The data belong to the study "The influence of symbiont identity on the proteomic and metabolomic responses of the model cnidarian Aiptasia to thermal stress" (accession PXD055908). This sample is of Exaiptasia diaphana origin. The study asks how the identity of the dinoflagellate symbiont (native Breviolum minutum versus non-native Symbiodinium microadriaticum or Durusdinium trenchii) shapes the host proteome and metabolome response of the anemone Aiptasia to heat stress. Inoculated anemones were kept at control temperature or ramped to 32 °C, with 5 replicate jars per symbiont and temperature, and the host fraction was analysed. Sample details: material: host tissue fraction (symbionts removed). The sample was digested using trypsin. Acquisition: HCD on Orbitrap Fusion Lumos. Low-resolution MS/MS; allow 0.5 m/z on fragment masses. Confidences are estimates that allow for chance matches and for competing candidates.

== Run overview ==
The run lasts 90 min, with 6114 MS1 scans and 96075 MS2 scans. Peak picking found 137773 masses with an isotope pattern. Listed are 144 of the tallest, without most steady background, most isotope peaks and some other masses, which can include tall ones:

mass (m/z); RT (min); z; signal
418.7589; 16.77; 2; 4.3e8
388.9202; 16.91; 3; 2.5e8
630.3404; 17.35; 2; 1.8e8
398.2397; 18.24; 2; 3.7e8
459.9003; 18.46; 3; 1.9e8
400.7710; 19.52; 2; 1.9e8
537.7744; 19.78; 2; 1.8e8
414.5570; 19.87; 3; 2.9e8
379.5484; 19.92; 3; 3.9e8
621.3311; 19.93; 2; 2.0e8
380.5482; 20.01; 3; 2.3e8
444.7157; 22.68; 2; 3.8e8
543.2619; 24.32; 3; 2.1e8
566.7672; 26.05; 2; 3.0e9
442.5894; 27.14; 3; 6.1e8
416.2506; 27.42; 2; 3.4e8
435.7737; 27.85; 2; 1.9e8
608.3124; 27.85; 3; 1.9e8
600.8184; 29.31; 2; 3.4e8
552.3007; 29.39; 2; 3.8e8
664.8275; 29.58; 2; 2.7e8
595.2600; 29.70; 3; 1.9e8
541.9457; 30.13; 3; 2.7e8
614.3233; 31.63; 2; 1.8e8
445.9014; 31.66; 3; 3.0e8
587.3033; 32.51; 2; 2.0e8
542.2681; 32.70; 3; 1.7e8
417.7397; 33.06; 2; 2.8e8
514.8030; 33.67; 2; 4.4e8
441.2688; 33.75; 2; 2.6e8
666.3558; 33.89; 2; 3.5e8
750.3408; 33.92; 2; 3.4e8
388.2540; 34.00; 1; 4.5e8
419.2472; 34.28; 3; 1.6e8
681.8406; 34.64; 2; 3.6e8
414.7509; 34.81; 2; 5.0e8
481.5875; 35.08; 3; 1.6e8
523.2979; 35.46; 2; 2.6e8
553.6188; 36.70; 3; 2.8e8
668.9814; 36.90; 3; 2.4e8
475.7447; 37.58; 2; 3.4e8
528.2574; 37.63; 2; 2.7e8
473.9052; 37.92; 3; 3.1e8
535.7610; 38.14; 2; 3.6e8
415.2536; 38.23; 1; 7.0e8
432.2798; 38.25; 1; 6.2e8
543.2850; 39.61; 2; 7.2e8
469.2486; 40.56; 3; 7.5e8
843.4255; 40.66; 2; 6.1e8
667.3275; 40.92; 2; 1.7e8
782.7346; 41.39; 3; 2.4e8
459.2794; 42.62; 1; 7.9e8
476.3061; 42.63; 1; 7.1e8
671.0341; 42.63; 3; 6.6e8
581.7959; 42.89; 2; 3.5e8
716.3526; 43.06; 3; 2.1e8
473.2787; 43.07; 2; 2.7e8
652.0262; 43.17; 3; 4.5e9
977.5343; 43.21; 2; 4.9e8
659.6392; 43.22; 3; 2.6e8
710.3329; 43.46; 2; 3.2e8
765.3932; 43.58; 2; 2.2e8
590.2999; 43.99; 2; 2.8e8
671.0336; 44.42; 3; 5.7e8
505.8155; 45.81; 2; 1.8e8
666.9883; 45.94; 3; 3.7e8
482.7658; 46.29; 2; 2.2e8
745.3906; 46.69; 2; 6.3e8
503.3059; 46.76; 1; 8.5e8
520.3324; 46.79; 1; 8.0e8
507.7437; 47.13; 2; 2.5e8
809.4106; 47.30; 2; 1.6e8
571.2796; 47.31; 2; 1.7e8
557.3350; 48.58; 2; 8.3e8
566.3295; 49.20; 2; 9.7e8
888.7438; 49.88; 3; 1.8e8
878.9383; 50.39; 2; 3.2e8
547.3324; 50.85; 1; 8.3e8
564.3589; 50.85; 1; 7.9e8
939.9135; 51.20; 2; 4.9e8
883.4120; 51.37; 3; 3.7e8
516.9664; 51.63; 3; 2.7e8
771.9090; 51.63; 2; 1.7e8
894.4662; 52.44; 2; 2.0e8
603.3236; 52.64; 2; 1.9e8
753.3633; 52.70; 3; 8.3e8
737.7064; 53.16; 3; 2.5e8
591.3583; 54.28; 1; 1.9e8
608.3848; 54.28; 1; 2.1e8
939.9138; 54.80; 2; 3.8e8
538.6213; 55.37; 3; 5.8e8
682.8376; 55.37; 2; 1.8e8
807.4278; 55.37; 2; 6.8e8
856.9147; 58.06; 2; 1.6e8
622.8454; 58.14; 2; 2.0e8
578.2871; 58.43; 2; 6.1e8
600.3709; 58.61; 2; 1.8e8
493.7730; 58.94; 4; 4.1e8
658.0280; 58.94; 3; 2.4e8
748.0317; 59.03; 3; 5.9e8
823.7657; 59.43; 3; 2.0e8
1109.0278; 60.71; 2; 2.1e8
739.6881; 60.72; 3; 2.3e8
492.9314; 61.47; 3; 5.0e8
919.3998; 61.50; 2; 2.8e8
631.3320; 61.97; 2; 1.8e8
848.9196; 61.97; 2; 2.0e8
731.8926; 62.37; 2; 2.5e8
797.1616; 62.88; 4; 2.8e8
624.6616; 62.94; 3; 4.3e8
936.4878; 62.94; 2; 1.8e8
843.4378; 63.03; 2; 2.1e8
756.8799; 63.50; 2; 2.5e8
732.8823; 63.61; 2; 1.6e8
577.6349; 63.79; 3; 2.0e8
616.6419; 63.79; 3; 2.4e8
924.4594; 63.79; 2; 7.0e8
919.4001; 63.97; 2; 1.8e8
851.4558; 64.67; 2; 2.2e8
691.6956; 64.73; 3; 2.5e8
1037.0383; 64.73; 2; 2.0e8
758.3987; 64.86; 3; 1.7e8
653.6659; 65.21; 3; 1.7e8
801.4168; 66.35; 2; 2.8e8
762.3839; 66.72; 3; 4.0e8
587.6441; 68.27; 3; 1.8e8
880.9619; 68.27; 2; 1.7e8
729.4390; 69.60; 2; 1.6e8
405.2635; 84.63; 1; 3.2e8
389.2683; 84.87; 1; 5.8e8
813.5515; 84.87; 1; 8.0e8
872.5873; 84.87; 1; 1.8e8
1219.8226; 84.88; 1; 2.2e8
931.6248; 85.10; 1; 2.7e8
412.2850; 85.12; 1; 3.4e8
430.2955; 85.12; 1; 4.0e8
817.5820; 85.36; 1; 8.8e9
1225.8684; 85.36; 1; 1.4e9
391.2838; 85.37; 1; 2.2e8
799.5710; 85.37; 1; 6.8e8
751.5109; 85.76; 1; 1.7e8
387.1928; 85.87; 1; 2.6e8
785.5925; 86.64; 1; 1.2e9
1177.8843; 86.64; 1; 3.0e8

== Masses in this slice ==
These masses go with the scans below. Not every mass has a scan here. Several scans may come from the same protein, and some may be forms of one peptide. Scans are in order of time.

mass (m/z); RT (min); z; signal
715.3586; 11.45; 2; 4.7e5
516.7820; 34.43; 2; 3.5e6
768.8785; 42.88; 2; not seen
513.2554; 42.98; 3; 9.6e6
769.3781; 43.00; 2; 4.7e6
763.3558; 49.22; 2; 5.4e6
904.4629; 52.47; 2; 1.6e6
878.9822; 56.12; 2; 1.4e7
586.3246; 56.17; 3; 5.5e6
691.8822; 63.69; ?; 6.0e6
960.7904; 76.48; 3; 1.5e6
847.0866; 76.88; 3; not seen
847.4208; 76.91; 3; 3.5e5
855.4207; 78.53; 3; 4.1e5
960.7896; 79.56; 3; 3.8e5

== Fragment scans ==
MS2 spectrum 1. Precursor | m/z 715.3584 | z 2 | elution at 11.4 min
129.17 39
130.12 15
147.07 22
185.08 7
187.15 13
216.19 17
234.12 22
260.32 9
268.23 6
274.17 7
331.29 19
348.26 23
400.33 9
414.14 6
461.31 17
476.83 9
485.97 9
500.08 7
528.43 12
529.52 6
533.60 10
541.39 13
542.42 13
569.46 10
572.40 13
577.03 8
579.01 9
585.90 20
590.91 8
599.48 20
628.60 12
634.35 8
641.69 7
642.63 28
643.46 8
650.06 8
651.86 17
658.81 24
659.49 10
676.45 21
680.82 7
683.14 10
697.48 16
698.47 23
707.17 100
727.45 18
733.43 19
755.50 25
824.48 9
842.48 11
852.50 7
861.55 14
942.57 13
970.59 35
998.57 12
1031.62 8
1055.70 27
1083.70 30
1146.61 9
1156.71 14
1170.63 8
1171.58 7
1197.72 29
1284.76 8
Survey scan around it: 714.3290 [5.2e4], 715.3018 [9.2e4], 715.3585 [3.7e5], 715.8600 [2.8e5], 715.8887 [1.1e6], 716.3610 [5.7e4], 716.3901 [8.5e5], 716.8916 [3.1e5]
Best candidate: IC[Carbamidomethyl]SAHKGTEDALK (0.99)
From: PurE domain-containing protein (A0A913XJA6)
Ions assigned: 129.17 y1-H2O | 147.07 y1 | 260.32 y2 | 274.17 b2 | 331.29 y3 | 414.14 b4-H2O | 500.08 y9 2+ | 541.39 a5 or b10-H2O 2+ | 579.01 y11 2+ | 585.90 b11 2+ | 650.06 y12-H2O 2+ | 658.81 y12 2+ | 676.45 y6 | 697.48 b6 | 733.43 y7 | 861.55 y8 | 998.57 y9 | 1156.71 y11 | 1170.63 b11 | 1171.58 b11 iso1

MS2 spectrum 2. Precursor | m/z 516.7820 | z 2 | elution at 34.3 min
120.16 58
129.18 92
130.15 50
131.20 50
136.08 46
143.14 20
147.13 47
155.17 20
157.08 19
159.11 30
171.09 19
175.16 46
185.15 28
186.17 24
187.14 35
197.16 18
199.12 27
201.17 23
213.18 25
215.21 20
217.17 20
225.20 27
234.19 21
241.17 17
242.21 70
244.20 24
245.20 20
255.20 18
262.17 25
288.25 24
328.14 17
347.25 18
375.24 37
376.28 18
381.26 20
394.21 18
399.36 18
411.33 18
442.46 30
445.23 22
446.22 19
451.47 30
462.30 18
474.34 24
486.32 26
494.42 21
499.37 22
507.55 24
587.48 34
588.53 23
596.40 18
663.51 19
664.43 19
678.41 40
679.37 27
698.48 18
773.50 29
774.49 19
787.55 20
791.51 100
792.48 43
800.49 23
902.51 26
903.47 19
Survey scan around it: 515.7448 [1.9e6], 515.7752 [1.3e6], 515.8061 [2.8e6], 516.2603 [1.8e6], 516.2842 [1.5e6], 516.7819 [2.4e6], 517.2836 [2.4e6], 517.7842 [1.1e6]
Best candidate: LQLTDDLSK (0.95)
From: PPM-type phosphatase domain-containing protein (A0A913WUE5)
Ions assigned: 129.18 y1-H2O | 147.13 y1 | 217.17 y2-NH3 | 225.20 b2-NH3 | 234.19 y2 | 242.21 b2 | 347.25 y3 | 462.30 y4 | 678.41 y6 | 773.50 y7-H2O | 791.51 y7 | 792.48 y7 iso1 | 902.51 y8-NH3 | 903.47 y8-NH3 iso1

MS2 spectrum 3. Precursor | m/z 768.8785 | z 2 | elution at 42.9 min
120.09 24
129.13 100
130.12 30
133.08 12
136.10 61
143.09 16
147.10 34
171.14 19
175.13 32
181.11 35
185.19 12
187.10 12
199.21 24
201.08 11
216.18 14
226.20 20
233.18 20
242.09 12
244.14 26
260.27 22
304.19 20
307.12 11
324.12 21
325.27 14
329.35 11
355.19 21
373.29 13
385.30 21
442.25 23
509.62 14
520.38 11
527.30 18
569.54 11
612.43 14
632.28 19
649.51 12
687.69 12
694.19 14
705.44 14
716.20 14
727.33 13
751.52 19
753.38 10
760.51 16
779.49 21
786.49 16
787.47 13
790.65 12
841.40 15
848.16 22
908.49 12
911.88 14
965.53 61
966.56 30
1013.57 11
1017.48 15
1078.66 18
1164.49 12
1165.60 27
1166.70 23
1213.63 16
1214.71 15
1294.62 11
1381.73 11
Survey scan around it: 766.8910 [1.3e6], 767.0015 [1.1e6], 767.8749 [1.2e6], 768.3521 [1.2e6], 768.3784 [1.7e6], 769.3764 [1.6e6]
Best candidate: YC[Carbamidomethyl]AENLHEFIIK (0.99)
From: PPM-type phosphatase domain-containing protein (A0A913WUE5)
Ions assigned: 120.09 imm F | 129.13 y1-H2O | 147.10 y1 | 260.27 y2 | 324.12 b2 | 373.29 y3 | 520.38 y4 | 649.51 y5 | 751.52 b6 | 786.49 y6 | 1013.57 y8 | 1017.48 b8 | 1164.49 b9 | 1213.63 y10 | 1214.71 y10 iso1

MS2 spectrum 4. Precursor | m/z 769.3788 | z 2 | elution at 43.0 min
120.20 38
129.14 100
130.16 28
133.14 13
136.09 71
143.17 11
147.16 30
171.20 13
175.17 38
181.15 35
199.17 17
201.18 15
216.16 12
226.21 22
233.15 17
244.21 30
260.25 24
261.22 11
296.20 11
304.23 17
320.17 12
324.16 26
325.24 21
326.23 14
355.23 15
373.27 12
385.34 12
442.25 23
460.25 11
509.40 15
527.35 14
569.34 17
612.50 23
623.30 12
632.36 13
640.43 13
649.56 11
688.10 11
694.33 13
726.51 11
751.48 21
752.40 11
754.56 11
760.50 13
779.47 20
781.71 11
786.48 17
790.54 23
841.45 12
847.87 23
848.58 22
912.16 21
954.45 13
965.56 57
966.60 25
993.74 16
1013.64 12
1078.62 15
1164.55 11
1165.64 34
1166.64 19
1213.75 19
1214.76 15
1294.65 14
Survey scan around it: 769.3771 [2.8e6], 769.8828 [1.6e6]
Best candidate: YC[Carbamidomethyl]AENLHEFIIK with an M+1 precursor (0.99)
From: PPM-type phosphatase domain-containing protein (A0A913WUE5)
Ions assigned: 120.20 imm F | 129.14 y1-H2O | 147.16 y1 | 260.25 y2 | 296.20 a2 | 324.16 b2 | 355.23 y3-H2O | 373.27 y3 | 509.40 b8 2+ | 649.56 y5 | 751.48 b6 | 752.40 b6 iso1 | 786.48 y6 | 1013.64 y8 | 1164.55 b9 | 1213.75 y10 | 1214.76 y10 iso1

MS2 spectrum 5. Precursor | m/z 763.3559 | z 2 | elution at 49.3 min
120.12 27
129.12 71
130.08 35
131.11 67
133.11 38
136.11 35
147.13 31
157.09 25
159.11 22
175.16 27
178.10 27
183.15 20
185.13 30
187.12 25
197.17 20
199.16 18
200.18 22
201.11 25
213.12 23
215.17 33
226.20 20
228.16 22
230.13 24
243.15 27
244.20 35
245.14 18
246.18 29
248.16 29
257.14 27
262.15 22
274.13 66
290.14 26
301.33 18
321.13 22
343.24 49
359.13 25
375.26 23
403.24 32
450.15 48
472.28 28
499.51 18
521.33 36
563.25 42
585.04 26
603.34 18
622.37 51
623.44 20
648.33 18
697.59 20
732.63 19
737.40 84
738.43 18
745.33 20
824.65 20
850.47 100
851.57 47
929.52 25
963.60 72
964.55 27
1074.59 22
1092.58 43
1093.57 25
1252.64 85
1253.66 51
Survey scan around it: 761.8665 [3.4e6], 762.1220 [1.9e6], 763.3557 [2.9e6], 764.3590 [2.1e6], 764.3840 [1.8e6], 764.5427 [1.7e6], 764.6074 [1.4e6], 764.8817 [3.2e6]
Best candidate: IC[Carbamidomethyl]C[Carbamidomethyl]ELLDTC[Carbamidomethyl]LTK (0.99)
From: PPM-type phosphatase domain-containing protein (A0A913WUE5)
Ions assigned: 129.12 y1-H2O | 147.13 y1 | 230.13 y2-H2O | 246.18 a2 | 248.16 y2 | 257.14 b2-NH3 | 274.13 b2 | 343.24 y3-H2O | 521.33 y4 | 563.25 b4 | 622.37 y5 | 623.44 y5 iso1 | 648.33 a5 | 737.40 y6 | 738.43 y6 iso1 | 850.47 y7 | 851.57 y7 iso1 | 963.60 y8 | 964.55 y8 iso1 | 1074.59 y9-H2O | 1092.58 y9 | 1093.57 y9 iso1 | 1252.64 y10 | 1253.66 y10 iso1

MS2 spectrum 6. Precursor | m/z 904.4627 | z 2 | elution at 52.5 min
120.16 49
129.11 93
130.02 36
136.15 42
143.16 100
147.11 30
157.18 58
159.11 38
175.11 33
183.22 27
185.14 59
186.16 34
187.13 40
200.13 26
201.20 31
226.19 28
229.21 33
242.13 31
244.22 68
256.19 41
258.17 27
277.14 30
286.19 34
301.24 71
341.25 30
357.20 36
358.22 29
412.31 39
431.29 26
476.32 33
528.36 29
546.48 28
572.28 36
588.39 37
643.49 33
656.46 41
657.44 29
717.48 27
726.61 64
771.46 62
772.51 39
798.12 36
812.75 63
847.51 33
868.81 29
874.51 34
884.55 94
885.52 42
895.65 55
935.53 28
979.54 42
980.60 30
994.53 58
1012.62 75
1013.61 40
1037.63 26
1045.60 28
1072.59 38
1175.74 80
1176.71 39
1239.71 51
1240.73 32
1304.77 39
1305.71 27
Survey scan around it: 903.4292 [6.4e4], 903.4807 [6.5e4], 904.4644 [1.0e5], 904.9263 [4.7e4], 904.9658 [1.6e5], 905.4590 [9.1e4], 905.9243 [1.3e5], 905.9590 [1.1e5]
Best candidate: ALGDFEYKLDQNLGPK (0.99)
From: PPM-type phosphatase domain-containing protein (A0A913WUE5)
Ions assigned: 120.16 imm F | 136.15 imm Y | 147.11 y1 | 157.18 a2 | 185.14 b2 | 226.19 y2-H2O | 242.13 b3 | 244.22 y2 | 301.24 y3 | 357.20 b4 | 476.32 a5 | 528.36 y5 | 588.39 y10 2+ | 656.46 y6 | 717.48 y12-H2O 2+ | 726.61 y12 2+ | 771.46 y7 | 772.51 y7 iso1 | 812.75 y14 2+ | 868.81 y15 2+ | 884.55 y8 | 885.52 y8 iso1 | 895.65 p-H2O 2+ | 1012.62 y9 | 1013.61 y9 iso1 | 1037.63 b9 | 1175.74 y10 | 1176.71 y10 iso1 | 1304.77 y11 | 1305.71 y11 iso1

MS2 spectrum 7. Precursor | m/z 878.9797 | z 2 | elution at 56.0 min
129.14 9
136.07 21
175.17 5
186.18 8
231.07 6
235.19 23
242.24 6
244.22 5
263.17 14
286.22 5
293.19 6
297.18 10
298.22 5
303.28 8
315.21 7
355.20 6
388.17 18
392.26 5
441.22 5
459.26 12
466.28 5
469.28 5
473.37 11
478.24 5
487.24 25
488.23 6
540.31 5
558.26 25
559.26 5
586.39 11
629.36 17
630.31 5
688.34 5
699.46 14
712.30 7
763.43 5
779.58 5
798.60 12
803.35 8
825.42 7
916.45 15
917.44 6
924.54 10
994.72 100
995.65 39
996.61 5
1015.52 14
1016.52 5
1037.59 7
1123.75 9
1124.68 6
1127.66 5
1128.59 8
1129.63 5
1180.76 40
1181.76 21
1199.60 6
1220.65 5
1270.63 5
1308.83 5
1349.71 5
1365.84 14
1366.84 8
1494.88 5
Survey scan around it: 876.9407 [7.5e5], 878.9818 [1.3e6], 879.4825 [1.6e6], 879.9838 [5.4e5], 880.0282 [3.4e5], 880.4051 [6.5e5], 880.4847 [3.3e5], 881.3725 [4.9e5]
Best candidate: VYEGQGEPVVIIAVAGR (0.99)
From: PurE domain-containing protein (A0A913XJA6)
Ions assigned: 136.07 imm Y | 175.17 y1 | 235.19 a2 | 263.17 b2 | 286.22 y3-NH3 | 303.28 y3 | 392.26 b3 | 473.37 y5 | 586.39 y6 | 699.46 y7 | 763.43 b7 | 798.60 y8 | 994.72 y10 | 995.65 y10 iso1 | 1123.75 y11 | 1124.68 y11 iso1 | 1180.76 y12 | 1181.76 y12 iso1 | 1308.83 y13 | 1365.84 y14 | 1366.84 y14 iso1 | 1494.88 y15

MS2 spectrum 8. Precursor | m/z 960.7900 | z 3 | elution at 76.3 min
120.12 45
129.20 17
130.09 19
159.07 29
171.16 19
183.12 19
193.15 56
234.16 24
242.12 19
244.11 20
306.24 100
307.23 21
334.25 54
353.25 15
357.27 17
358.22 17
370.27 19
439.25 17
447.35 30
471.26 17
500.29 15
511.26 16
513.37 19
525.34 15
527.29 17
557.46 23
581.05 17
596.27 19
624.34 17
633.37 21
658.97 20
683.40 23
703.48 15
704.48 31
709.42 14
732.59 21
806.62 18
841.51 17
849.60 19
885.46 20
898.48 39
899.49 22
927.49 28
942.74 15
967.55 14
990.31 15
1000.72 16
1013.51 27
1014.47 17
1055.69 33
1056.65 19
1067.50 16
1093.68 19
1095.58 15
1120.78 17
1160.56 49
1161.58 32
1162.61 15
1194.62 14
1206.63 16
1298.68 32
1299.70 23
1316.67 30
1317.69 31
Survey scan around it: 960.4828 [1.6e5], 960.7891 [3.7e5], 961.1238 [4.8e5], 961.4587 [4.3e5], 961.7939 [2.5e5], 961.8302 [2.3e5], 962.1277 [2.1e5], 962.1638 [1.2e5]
Best candidate: IGLNDQLQDWSFFGVFDGHAGENVSK (0.99)
From: PPM-type phosphatase domain-containing protein (A0A913WUE5)
Ions assigned: 120.12 imm F | 129.20 y1-H2O | 130.09 y1-NH3 | 159.07 imm W | 171.16 b2 | 234.16 y2 | 370.27 a4 | 447.35 y4 | 513.37 b5 | 581.05 y11 2+ | 624.34 b6-NH3 | 633.37 y6 | 658.97 y13 2+ | 704.48 y7 | 732.59 y14 2+ | 841.51 y8 | 849.60 y16 2+ | 898.48 y9 | 899.49 y9 iso1 | 942.74 y17 2+ | 1013.51 y10 | 1014.47 y10 iso1 | 1120.78 y20 2+ | 1160.56 y11 | 1161.58 y11 iso1 | 1316.67 y13 | 1317.69 y13 iso1

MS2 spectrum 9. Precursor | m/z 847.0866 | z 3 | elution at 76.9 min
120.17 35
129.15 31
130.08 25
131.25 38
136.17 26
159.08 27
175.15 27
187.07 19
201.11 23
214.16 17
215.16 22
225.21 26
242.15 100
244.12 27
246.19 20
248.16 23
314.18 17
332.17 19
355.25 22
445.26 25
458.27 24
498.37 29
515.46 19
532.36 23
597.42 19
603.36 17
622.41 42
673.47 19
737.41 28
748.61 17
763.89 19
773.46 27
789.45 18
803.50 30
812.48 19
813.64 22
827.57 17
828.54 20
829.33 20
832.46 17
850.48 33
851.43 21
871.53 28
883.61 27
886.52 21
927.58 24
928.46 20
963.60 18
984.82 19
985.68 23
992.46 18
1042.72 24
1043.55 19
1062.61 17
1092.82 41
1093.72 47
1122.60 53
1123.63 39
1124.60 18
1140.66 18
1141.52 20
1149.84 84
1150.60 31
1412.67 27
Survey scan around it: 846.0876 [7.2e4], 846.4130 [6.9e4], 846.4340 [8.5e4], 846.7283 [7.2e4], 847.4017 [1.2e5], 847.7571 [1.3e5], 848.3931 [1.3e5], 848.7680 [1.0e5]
Against scan 5, the neutral mass is about 1013.54 Da heavier. The peaks in common include scan 5's y2, y5, y6, y7 and y8.
Best candidate: LQLTDDLSKIC[Carbamidomethyl]C[Carbamidomethyl]ELLDTC[Carbamidomethyl]LTK (0.99)
From: PPM-type phosphatase domain-containing protein (A0A913WUE5)
Ions assigned: 129.15 y1-H2O | 214.16 a2 | 225.21 b2-NH3 | 242.15 b2 | 248.16 y2 | 355.25 b3 | 622.41 y5 | 737.41 y6 | 827.57 y13 2+ | 832.46 y7-H2O | 850.48 y7 | 851.43 y7 iso1 | 886.52 b8 | 927.58 y15 2+ | 963.60 y8 | 1042.72 y17 2+ | 1092.82 y18 2+ or y9 | 1140.66 y19-H2O 2+ | 1149.84 y19 2+ | 1412.67 y11

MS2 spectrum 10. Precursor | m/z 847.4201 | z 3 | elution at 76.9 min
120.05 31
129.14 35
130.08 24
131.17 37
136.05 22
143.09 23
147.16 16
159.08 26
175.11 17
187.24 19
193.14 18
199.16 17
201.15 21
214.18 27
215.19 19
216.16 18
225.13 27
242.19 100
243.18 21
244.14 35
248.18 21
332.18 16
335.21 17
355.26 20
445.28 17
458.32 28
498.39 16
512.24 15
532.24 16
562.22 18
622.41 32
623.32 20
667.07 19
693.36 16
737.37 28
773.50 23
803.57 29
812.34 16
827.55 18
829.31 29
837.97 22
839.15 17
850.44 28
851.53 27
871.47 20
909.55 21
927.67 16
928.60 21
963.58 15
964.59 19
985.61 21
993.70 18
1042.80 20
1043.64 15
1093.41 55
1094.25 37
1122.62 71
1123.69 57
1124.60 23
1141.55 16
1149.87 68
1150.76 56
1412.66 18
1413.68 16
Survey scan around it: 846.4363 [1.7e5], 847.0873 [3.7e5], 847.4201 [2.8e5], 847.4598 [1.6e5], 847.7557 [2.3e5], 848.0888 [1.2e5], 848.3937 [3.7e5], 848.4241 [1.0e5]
Best candidate: LQLTDDLSKIC[Carbamidomethyl]C[Carbamidomethyl]ELLDTC[Carbamidomethyl]LTK with an M+1 precursor (0.98)
From: PPM-type phosphatase domain-containing protein (A0A913WUE5)
Ions assigned: 129.14 y1-H2O | 147.16 y1 | 214.18 a2 | 225.13 b2-NH3 | 242.19 b2 | 248.18 y2 | 355.26 b3 | 622.41 y5 | 737.37 y6 | 827.55 y13 2+ | 850.44 y7 | 927.67 y15 2+ | 963.58 y8 | 1042.80 y17 2+ | 1093.41 y18 2+ | 1149.87 y19 2+ | 1412.66 y11 | 1413.68 y11 iso1

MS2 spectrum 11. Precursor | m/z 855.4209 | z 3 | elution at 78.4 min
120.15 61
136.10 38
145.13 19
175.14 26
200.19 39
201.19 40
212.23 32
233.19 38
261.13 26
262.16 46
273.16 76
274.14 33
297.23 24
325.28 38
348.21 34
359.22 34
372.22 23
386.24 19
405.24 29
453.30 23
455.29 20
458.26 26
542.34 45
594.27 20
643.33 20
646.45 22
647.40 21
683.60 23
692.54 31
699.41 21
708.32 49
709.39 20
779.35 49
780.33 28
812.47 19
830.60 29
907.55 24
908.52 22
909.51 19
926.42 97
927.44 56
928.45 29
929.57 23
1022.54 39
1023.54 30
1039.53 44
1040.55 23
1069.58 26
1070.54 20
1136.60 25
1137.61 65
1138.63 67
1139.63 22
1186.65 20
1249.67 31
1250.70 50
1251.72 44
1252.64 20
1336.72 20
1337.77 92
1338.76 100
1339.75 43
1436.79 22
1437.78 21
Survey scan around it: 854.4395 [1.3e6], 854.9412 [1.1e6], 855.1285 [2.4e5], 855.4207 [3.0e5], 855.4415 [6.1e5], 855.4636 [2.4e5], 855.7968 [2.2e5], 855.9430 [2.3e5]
Best candidate: SGSTAVTLLVTPSYFIFANC[Carbamidomethyl]GDSR with an M+1 precursor (0.99)
From: PPM-type phosphatase domain-containing protein (A0A913WUE5)
Ions assigned: 120.15 imm F | 136.10 imm Y | 145.13 b2 | 175.14 y1 | 262.16 y2 | 359.22 y3-H2O or b8 2+ | 386.24 b5-H2O | 594.27 y5 | 699.41 b8-H2O | 708.32 y6 | 709.39 y6 iso1 | 779.35 y7 | 780.33 y7 iso1 | 812.47 b9-H2O | 830.60 b9 | 926.42 y8 | 927.44 y8 iso1 | 1039.53 y9 | 1040.55 y9 iso1 | 1186.65 y10 | 1436.79 y12 | 1437.78 y12 iso1

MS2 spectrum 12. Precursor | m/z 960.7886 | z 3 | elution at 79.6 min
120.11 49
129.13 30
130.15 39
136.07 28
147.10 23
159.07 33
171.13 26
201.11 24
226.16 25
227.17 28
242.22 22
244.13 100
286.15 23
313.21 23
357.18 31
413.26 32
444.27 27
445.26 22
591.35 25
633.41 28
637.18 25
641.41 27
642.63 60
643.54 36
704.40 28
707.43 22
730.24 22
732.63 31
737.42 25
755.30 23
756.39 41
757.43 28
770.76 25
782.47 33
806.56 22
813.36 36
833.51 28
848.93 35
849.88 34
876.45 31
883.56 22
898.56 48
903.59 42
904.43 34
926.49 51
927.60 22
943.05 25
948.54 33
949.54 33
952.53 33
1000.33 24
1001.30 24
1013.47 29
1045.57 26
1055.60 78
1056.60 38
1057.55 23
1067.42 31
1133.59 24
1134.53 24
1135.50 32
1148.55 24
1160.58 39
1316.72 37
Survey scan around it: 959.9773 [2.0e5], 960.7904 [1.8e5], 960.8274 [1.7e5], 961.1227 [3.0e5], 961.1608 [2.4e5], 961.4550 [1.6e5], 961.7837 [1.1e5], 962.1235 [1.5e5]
Same precursor as scan 8, but 3 min later. Recurring here: that scan's b2, y6, y7, y9, y10, y11, y13 and y14 2+.
Best candidate: IGLNDQLQDWSFFGVFDGHAGENVSK (0.90)
From: PPM-type phosphatase domain-containing protein (A0A913WUE5)
Ions assigned: 120.11 imm F | 129.13 y1-H2O | 147.10 y1 | 159.07 imm W | 171.13 b2 | 633.41 y6 | 641.41 b6 | 704.40 y7 | 732.63 y14 2+ | 737.42 b7-NH3 | 898.56 y9 | 1000.33 y18 2+ | 1013.47 y10 | 1160.58 y11 | 1316.72 y13

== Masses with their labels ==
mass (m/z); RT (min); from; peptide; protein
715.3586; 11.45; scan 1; IC[Carbamidomethyl]SAHKGTEDALK; PurE domain-containing protein (A0A913XJA6)
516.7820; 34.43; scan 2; LQLTDDLSK; PPM-type phosphatase domain-containing protein (A0A913WUE5)
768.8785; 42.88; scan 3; YC[Carbamidomethyl]AENLHEFIIK; PPM-type phosphatase domain-containing protein (A0A913WUE5)
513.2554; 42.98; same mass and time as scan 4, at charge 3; YC[Carbamidomethyl]AENLHEFIIK with an M+1 precursor; PPM-type phosphatase domain-containing protein (A0A913WUE5)
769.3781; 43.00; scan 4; YC[Carbamidomethyl]AENLHEFIIK with an M+1 precursor; PPM-type phosphatase domain-containing protein (A0A913WUE5)
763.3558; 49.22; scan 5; IC[Carbamidomethyl]C[Carbamidomethyl]ELLDTC[Carbamidomethyl]LTK; PPM-type phosphatase domain-containing protein (A0A913WUE5)
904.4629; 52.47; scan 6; ALGDFEYKLDQNLGPK; PPM-type phosphatase domain-containing protein (A0A913WUE5)
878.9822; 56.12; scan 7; VYEGQGEPVVIIAVAGR; PurE domain-containing protein (A0A913XJA6)
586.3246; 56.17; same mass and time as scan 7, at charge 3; VYEGQGEPVVIIAVAGR; PurE domain-containing protein (A0A913XJA6)
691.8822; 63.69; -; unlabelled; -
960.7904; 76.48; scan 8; IGLNDQLQDWSFFGVFDGHAGENVSK; PPM-type phosphatase domain-containing protein (A0A913WUE5)
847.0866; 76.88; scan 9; LQLTDDLSKIC[Carbamidomethyl]C[Carbamidomethyl]ELLDTC[Carbamidomethyl]LTK; PPM-type phosphatase domain-containing protein (A0A913WUE5)
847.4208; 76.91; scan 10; LQLTDDLSKIC[Carbamidomethyl]C[Carbamidomethyl]ELLDTC[Carbamidomethyl]LTK with an M+1 precursor; PPM-type phosphatase domain-containing protein (A0A913WUE5)
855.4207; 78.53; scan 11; SGSTAVTLLVTPSYFIFANC[Carbamidomethyl]GDSR with an M+1 precursor; PPM-type phosphatase domain-containing protein (A0A913WUE5)
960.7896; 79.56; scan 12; IGLNDQLQDWSFFGVFDGHAGENVSK; PPM-type phosphatase domain-containing protein (A0A913WUE5)

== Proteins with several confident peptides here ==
- Scans 1 and 7: 2 peptides of PurE domain-containing protein (A0A913XJA6). These scans cover residues 307-319 and 323-339 of its 430 residues.
- Scans 2, 3, 4, 5, 6, 8, 9, 10, 11 and 12: 7 peptides of PPM-type phosphatase domain-containing protein (A0A913WUE5). These scans cover residues 44-81, 129-152, 200-215 and 261-281 of its 390 residues.